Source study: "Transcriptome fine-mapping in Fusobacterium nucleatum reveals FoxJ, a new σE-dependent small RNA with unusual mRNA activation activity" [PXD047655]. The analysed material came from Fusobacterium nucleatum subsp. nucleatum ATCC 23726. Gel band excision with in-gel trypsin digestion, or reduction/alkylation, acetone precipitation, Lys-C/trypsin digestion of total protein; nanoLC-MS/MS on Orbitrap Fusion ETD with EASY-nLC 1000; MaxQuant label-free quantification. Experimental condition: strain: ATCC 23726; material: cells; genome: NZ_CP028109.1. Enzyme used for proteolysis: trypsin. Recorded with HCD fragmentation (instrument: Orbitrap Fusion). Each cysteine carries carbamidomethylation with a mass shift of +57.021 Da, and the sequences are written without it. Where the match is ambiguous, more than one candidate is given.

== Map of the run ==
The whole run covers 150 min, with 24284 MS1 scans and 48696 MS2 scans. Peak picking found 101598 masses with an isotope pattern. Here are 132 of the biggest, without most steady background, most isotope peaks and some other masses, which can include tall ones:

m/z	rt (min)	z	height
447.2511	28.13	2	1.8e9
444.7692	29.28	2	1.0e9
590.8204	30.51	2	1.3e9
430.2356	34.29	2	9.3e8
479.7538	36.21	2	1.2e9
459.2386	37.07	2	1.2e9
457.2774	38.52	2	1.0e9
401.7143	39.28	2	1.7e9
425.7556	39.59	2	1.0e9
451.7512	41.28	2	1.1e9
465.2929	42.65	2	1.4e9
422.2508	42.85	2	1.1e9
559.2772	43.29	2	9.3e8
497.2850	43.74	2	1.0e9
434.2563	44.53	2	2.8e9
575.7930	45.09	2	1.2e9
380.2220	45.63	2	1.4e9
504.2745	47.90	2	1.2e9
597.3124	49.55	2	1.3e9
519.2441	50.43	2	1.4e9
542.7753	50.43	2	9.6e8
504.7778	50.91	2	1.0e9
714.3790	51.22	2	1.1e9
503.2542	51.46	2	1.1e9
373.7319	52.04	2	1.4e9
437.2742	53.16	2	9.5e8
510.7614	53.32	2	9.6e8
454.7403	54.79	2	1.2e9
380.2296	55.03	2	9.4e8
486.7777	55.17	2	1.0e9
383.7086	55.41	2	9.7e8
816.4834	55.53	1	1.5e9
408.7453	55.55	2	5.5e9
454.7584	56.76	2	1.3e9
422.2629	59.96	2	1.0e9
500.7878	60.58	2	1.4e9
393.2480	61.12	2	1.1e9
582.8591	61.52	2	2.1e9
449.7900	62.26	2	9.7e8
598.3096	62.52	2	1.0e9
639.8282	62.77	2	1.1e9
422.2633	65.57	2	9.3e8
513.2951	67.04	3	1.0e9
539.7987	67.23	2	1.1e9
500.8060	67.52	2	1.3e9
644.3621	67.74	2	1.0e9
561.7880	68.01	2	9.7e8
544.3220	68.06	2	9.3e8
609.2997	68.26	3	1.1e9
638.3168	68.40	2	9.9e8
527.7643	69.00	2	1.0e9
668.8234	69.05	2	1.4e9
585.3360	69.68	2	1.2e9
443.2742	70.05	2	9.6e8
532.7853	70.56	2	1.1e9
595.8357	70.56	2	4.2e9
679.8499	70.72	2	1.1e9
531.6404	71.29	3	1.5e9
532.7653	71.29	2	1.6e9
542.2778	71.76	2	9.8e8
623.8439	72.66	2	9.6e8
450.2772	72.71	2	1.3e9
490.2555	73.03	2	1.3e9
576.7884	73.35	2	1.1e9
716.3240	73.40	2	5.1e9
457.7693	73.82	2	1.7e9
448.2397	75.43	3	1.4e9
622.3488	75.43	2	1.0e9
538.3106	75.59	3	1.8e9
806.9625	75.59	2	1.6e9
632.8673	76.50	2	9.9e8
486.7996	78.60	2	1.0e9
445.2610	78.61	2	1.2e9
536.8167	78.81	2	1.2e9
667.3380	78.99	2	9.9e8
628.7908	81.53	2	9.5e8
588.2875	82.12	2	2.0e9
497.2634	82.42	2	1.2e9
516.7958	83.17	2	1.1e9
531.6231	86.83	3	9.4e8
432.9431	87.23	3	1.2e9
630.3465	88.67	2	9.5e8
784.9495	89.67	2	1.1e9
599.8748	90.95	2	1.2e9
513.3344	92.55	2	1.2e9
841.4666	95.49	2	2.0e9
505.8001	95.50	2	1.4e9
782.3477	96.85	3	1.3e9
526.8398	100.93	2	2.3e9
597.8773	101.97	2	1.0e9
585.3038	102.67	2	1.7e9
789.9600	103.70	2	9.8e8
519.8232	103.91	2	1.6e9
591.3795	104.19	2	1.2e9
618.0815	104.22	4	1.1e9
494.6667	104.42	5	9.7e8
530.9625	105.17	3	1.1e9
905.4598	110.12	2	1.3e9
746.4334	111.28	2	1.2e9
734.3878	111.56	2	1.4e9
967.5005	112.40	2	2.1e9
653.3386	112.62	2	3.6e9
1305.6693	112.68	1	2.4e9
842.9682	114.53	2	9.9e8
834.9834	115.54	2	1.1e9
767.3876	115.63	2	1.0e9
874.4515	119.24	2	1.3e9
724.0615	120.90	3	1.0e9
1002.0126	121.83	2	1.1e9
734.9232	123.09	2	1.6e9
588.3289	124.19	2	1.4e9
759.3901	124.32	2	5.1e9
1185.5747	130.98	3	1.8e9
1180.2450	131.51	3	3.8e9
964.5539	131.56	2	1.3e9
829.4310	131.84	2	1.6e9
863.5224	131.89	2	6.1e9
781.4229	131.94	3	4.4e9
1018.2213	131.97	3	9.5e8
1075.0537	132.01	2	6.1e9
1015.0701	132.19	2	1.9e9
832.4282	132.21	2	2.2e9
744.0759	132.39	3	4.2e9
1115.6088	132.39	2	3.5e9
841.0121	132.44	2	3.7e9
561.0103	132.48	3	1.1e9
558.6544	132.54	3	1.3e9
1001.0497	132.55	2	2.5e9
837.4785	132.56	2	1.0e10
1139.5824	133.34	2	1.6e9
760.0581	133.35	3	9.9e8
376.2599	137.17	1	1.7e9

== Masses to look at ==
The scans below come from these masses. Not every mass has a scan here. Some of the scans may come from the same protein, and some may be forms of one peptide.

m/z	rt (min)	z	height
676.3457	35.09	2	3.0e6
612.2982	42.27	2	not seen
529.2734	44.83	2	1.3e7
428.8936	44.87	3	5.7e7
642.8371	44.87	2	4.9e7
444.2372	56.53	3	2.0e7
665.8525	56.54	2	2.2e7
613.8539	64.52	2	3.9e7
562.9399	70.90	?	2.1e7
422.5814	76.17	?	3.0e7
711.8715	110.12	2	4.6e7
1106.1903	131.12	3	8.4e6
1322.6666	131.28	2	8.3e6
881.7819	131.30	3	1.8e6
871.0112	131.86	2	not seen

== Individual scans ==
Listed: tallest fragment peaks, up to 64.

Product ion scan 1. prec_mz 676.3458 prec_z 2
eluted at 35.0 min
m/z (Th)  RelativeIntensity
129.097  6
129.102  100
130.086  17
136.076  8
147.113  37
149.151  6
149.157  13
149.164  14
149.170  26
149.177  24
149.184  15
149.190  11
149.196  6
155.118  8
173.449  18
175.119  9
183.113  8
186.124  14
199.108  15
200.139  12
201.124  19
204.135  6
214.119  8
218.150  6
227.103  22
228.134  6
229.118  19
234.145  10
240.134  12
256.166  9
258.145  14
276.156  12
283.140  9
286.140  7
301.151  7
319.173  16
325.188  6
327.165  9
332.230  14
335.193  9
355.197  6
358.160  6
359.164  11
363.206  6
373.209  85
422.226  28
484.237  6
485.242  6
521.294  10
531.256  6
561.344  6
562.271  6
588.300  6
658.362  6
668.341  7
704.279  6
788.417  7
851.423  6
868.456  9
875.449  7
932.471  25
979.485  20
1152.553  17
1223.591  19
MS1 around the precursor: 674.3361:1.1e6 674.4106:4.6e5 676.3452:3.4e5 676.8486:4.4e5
Best candidate: KAGYGSISSQPEK
Reliability: 99%
Annotated peaks: 147.11 y1, 276.16 y2, 373.21 y3, 588.30 y5, 788.42 y7, 875.45 y8, 932.47 y9, 1152.55 y11, 1223.59 y12, 200.14 b2, 851.42 b9, 979.49 b10, 129.10 y1-H2O, 130.09 y1-NH3, 258.15 y2-H2O, 355.20 y3-H2O, 484.24 y4-NH3, 183.11 b2-NH3, 240.13 b3-NH3, 136.08 immonium Y

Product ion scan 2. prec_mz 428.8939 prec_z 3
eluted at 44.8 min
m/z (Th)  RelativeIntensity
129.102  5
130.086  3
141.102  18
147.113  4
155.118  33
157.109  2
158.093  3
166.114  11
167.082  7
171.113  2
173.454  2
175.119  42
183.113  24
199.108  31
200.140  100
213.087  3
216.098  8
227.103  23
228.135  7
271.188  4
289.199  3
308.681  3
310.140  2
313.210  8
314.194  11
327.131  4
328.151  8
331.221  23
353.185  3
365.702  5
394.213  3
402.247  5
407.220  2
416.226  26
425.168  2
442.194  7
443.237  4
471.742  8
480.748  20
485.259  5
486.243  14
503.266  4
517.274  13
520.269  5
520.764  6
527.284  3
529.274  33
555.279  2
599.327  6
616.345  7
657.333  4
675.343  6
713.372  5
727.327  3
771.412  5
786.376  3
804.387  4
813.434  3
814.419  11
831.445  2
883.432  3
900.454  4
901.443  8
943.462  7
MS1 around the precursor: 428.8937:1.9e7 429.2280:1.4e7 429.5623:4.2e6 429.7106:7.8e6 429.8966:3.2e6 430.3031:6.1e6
Best candidate: NIPETNIGDRR
Reliability: 99%
Annotated peaks: 175.12 y1, 331.22 y2, 166.11 y2^2, 503.27 y4, 308.68 y5^2, 365.70 y6^2, 831.45 y7, 416.23 y7^2, 480.75 y8^2, 529.27 y9^2, 353.19 y9^3, 228.14 b2, 555.28 b5, 157.11 y1-H2O, 158.09 y1-NH3, 313.21 y2-H2O, 314.19 y2-NH3, 485.26 y4-H2O, 486.24 y4-NH3, 599.33 y5-NH3, 713.37 y6-NH3, 813.43 y7-H2O, 814.42 y7-NH3, 407.22 y7-H2O^2, 943.46 y8-NH3, 471.74 y8-H2O^2, 520.27 y9-H2O^2, 520.76 y9-NH3^2, 200.14 a2, 527.28 a5, 171.11 int(IG), 199.11 int(PE-CO), 216.10 int(TN), 227.10 int(PE), 310.14 int(PET-H2O), 328.15 int(PET), 442.19 int(PETN)

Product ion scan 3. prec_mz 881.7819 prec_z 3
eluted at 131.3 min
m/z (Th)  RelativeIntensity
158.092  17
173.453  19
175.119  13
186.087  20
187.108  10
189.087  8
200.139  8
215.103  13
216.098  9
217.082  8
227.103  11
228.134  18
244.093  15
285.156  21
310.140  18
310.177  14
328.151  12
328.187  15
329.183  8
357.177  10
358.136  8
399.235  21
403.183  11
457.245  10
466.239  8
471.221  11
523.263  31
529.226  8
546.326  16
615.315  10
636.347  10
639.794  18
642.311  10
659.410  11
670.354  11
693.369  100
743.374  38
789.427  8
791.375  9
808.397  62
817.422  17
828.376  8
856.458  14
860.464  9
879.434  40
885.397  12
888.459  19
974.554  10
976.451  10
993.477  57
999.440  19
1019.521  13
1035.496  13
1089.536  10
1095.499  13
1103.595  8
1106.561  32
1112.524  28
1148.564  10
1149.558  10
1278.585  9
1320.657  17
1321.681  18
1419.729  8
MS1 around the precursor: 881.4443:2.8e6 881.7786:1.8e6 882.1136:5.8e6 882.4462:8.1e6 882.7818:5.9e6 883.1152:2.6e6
Best candidate: NAVDELNENILVDVLNANGIGGYAR
Reliability: 99%
Annotated peaks: 175.12 y1, 466.24 y4, 523.26 y5, 636.35 y6, 693.37 y7, 186.09 b2, 285.16 b3, 529.23 b5, 642.31 b6, 885.40 b8, 999.44 b9, 1112.52 b10, 1095.50 b10-NH3, 158.09 a2, 228.13 int(GIG), 328.19 int(LVD), 357.18 int(ELN), 358.14 int(NEN), 471.22 int(LNEN)

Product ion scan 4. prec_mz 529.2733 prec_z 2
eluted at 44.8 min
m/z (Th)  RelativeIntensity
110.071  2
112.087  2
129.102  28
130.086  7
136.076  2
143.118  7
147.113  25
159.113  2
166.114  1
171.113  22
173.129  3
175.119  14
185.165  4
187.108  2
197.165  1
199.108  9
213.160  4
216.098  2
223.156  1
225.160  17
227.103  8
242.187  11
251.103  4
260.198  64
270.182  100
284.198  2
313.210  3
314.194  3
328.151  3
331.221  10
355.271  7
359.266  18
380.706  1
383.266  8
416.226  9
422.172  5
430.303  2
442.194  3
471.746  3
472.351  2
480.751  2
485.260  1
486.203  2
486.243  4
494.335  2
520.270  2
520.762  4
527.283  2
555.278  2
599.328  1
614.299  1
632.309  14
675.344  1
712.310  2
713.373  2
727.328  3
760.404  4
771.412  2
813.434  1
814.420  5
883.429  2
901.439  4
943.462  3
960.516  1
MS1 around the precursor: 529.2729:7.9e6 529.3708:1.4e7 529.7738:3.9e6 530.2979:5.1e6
Compared with scan 2, this peptide measures about 227.13 Da lighter. Recurring here: scan 2's y1, y2, y7^2 and y8^2. Shifted by that mass: that scan's b5 to 328.15 (b3 here).
Best candidate: PETNIGDRR
Reliability: 99%
Annotated peaks: 175.12 y1, 331.22 y2, 416.23 y7^2, 480.75 y8^2, 227.10 b2, 328.15 b3, 442.19 b4, 555.28 b5, 727.33 b7, 883.43 b8, 313.21 y2-H2O, 314.19 y2-NH3, 485.26 y4-H2O, 486.24 y4-NH3, 599.33 y5-NH3, 713.37 y6-NH3, 813.43 y7-H2O, 814.42 y7-NH3, 943.46 y8-NH3, 471.75 y8-H2O^2, 199.11 a2, 527.28 a5, 520.27 precursor-H2O^2, 520.76 precursor-NH3^2, 112.09 immonium R-NH3

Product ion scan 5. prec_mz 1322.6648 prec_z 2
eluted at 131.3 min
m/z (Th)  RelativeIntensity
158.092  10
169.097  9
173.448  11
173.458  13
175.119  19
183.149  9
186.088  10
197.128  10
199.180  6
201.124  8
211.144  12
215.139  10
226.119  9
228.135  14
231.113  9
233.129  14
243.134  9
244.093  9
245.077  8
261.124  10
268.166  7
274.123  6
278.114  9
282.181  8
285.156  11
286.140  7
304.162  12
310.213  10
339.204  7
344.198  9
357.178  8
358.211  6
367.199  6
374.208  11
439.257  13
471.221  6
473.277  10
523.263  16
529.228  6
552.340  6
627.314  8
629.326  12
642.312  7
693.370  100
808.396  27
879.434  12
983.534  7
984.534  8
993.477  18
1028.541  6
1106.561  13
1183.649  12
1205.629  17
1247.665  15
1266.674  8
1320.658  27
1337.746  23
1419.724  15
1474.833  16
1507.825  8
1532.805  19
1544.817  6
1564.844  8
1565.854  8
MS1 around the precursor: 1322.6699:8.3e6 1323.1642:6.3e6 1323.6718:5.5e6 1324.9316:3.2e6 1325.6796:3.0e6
Compared with scan 3, the neutral mass is about 0.99 Da heavier. Shared peaks include that scan's b2, b3, b5, b6, y1, y5 and y7.
Best candidate: NAVDELNENILVDVLNAN[Deamidated]GIGGYAR
Reliability: 99%
Annotated peaks: 175.12 y1, 523.26 y5, 693.37 y7, 808.40 y8, 879.43 y9, 993.48 y10, 1106.56 y11, 1205.63 y12, 1320.66 y13, 1419.72 y14, 1532.81 y15, 186.09 b2, 285.16 b3, 529.23 b5, 642.31 b6, 158.09 a2, 215.14 int(EL-CO), 228.14 int(LN), 243.13 int(EL), 244.09 int(NE), 245.08 int(DE), 278.11 int(GGY), 286.14 int(AVD), 357.18 int(ELN), 471.22 int(LNEN)

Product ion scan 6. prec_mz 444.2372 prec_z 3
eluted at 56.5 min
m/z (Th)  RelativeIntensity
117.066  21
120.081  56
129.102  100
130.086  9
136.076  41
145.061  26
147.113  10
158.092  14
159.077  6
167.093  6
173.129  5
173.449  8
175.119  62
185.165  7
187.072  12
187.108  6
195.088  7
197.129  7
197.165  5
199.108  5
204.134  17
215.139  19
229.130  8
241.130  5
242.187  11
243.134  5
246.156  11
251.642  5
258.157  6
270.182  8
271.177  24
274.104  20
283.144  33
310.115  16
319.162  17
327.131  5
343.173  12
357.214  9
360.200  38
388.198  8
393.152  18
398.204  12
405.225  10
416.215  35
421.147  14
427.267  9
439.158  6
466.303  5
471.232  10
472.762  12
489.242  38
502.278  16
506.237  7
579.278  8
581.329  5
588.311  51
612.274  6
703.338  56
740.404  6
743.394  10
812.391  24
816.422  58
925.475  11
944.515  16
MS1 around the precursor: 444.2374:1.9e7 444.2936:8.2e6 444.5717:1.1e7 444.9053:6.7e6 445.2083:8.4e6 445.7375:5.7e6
Best candidate: SGEIKLDVENAR
Reliability: 99%
Annotated peaks: 175.12 y1, 246.16 y2, 360.20 y3, 489.24 y4, 588.31 y5, 703.34 y6, 816.42 y7, 944.52 y8, 472.76 y8^2, 145.06 b2, 274.10 b3, 743.39 b7, 158.09 y1-NH3, 229.13 y2-NH3, 343.17 y3-NH3, 471.23 y4-H2O, 117.07 a2, 159.08 int(GE-CO), 187.07 int(GE), 215.14 int(EI-CO), 242.19 int(IK), 243.13 int(EI), 357.21 int(KLD)

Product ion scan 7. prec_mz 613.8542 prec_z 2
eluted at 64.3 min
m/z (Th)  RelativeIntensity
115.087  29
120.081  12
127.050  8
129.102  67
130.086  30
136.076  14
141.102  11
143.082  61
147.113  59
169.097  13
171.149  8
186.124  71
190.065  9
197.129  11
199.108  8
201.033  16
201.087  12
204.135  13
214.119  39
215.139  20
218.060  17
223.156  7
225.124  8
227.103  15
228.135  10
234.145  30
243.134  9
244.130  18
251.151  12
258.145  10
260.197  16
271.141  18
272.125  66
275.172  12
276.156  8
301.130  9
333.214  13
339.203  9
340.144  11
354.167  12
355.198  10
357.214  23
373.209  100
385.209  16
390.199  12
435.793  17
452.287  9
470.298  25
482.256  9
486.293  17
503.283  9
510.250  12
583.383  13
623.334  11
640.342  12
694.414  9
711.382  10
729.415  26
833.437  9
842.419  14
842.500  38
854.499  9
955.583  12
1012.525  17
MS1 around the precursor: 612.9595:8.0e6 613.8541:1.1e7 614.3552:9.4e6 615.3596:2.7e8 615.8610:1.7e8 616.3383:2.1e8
Best candidate: AAEILDKLPEK
Reliability: 99%
Annotated peaks: 147.11 y1, 276.16 y2, 373.21 y3, 486.29 y4, 729.42 y6, 842.50 y7, 955.58 y8, 143.08 b2, 272.13 b3, 385.21 b4, 854.50 b8, 129.10 y1-H2O, 130.09 y1-NH3, 258.15 y2-H2O, 355.20 y3-H2O, 115.09 a2, 244.13 a3, 357.21 a4, 199.11 int(PE-CO), 201.09 int(AE), 215.14 int(EI-CO), 225.12 int(EI-H2O), 227.10 int(PE), 243.13 int(EI), 470.30 int(ILDK)
Likely co-fragmented peptide: NVGIMAHIDAGK, charge 2, m/z 613.32; its peaks: 204.14 y2, 214.12 b2, 271.14 b3, 275.17 y3, 390.20 y4, 503.28 y5, 640.34 y6, 711.38 y7, 842.42 y8, 1012.53 y10

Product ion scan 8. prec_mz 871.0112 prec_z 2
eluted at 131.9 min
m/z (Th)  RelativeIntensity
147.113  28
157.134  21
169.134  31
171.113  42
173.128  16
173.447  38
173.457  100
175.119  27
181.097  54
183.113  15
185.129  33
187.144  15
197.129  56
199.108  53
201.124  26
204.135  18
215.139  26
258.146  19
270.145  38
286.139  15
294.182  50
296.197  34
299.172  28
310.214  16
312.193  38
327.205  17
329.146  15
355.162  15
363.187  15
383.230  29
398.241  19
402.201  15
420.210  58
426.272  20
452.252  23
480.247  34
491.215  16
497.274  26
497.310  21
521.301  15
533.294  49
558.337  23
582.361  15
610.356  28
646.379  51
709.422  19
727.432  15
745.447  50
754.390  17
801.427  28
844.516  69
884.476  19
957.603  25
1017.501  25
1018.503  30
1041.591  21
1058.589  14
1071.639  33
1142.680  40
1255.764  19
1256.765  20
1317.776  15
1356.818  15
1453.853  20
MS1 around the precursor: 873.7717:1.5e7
Best candidate: SSIPTLANIVVIIGSEK
Reliability: 99%
Annotated peaks: 147.11 y1, 363.19 y3, 420.21 y4, 533.29 y5, 646.38 y6, 745.45 y7, 844.52 y8, 957.60 y9, 1071.64 y10, 1142.68 y11, 1255.76 y12, 1356.82 y13, 1453.85 y14, 727.43 y14^2, 258.15 y2-H2O, 402.20 y4-H2O, 270.15 b3-H2O, 294.18 int(IPT-H2O), 299.17 int(LAN), 312.19 int(IPT), 327.21 int(NIV), 383.23 int(PTLA), 398.24 int(ANIV), 426.27 int(NIVV), 497.27 int(PTLAN), 610.36 int(PTLANI), 1256.77 y12 iso1

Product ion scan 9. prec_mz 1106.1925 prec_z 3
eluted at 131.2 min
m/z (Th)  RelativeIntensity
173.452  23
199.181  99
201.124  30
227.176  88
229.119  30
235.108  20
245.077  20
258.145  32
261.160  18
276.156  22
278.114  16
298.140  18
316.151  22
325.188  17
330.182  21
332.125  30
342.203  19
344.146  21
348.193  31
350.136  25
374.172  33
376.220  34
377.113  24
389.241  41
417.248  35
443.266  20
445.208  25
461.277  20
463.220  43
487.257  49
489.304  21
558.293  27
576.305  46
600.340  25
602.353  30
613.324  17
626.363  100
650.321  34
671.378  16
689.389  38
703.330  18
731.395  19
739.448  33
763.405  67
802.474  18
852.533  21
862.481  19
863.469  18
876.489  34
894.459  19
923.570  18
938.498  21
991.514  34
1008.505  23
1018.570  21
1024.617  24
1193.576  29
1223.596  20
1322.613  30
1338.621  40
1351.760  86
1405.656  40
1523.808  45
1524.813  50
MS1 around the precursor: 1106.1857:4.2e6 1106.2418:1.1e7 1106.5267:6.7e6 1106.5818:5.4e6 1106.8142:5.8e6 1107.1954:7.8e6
Best candidate: IPFELYIDSDETVEDLVDSQNYENVLEK
Reliability: 99%
Annotated peaks: 276.16 y2, 389.24 y3, 602.35 y5, 731.40 y6, 894.46 y7, 1008.51 y8, 1223.60 y10, 1338.62 y11, 487.26 b4, 600.34 b5, 763.41 b6, 876.49 b7, 991.51 b8, 1193.58 b10, 1322.61 b11, 258.15 y2-H2O, 1405.66 b12-H2O, 298.14 int(IDS-H2O), 316.15 int(IDS), 342.20 int(VLE), 344.15 int(VED), 374.17 int(PFE), 650.32 int(PFELY)

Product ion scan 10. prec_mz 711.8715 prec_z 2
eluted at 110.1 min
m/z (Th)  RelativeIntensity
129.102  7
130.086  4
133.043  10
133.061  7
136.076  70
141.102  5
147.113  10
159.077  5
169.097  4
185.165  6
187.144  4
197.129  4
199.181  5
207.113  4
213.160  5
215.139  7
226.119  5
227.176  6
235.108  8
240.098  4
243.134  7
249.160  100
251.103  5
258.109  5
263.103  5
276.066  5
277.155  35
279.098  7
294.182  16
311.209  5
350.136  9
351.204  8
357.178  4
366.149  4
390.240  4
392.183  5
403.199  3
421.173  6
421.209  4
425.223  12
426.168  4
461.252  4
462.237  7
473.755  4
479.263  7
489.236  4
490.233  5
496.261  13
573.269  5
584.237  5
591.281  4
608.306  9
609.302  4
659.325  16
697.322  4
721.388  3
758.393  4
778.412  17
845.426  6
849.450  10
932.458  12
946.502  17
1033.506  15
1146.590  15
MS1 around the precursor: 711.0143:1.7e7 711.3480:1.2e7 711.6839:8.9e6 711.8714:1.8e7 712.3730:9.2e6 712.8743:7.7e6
Best candidate: YILTSSVYAMFK
Reliability: 99%
Annotated peaks: 147.11 y1, 294.18 y2, 425.22 y3, 496.26 y4, 659.33 y5, 758.39 y6, 845.43 y7, 932.46 y8, 1033.51 y9, 1146.59 y10, 277.16 b2, 390.24 b3, 129.10 y1-H2O, 130.09 y1-NH3, 249.16 a2, 187.14 int(LT-CO), 197.13 int(LT-H2O), 199.18 int(IL-CO), 207.11 int(YA-CO), 215.14 int(LT), 227.18 int(IL), 235.11 int(YA), 366.15 int(YAM), 421.21 int(SVYA), 136.08 immonium Y
Likely co-fragmented peptide: ASFDYILVDCPAGIEQGFK, charge 3, m/z 710.68; its peaks: 159.08 b2, 351.20 y3, 421.17 b4, 479.26 y4, 584.24 b5, 608.31 y5, 697.32 b6, 721.39 y6, 778.41 y7, 849.45 y8, 946.50 y9

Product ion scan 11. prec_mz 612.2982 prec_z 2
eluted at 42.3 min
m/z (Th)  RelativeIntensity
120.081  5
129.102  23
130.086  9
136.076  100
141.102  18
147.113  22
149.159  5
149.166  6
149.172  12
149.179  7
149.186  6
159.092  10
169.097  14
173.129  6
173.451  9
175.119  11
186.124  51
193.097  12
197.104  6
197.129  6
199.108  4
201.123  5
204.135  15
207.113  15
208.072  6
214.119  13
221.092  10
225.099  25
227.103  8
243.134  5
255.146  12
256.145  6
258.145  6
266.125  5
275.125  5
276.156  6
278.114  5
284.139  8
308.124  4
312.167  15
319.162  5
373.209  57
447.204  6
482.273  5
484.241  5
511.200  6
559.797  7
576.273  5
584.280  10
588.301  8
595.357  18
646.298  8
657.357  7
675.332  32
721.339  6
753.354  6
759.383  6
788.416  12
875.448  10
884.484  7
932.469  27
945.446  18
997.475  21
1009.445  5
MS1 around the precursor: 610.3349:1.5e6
Compared with scan 1, this peptide measures about 128.10 Da lighter. Recurring here: that scan's y1, y2, y3, y5, y7, y8 and y9.
Best candidate: AGYGSISSQPEK
Reliability: 99%
Annotated peaks: 147.11 y1, 276.16 y2, 373.21 y3, 588.30 y5, 675.33 y6, 788.42 y7, 875.45 y8, 932.47 y9, 129.10 y1-H2O, 130.09 y1-NH3, 258.15 y2-H2O, 484.24 y4-NH3, 278.11 int(GYG), 308.12 int(YGS), 136.08 immonium Y

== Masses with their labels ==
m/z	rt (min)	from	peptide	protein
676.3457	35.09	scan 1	KAGYGSISSQPEK	LytR/CpsA/Psr regulator C-terminal domain-containing protein (D5RD61)
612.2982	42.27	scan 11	AGYGSISSQPEK	LytR/CpsA/Psr regulator C-terminal domain-containing protein (D5RD61)
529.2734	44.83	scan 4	PETNIGDRR	LytR/CpsA/Psr regulator C-terminal domain-containing protein (D5RD61)
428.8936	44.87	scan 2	NIPETNIGDRR	LytR/CpsA/Psr regulator C-terminal domain-containing protein (D5RD61)
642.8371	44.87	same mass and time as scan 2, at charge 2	NIPETNIGDRR	LytR/CpsA/Psr regulator C-terminal domain-containing protein (D5RD61)
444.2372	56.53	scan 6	SGEIKLDVENAR	LytR/CpsA/Psr regulator C-terminal domain-containing protein (D5RD61)
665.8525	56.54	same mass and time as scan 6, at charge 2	SGEIKLDVENAR	LytR/CpsA/Psr regulator C-terminal domain-containing protein (D5RD61)
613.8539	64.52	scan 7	AAEILDKLPEK	LytR/CpsA/Psr regulator C-terminal domain-containing protein (D5RD61)
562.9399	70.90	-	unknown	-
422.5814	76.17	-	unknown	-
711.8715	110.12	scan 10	YILTSSVYAMFK	LytR/CpsA/Psr regulator C-terminal domain-containing protein (D5RD61)
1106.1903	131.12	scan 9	IPFELYIDSDETVEDLVDSQNYENVLEK	LytR/CpsA/Psr regulator C-terminal domain-containing protein (D5RD61)
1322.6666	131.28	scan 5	NAVDELNENILVDVLNAN[Deamidated]GIGGYAR	LytR/CpsA/Psr regulator C-terminal domain-containing protein (D5RD61)
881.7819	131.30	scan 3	NAVDELNENILVDVLNANGIGGYAR	LytR/CpsA/Psr regulator C-terminal domain-containing protein (D5RD61)
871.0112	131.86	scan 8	SSIPTLANIVVIIGSEK	LytR/CpsA/Psr regulator C-terminal domain-containing protein (D5RD61)

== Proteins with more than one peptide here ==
- Scans 1, 2, 3, 4, 5, 6, 7, 8, 9, 10 and 11: 10 peptides of LytR/CpsA/Psr regulator C-terminal domain-containing protein (HMPREF0397_1146, D5RD61). These scans cover residues 65-92, 109-143, 150-174, 212-222, 230-246 and 270-282 of its 327 residues.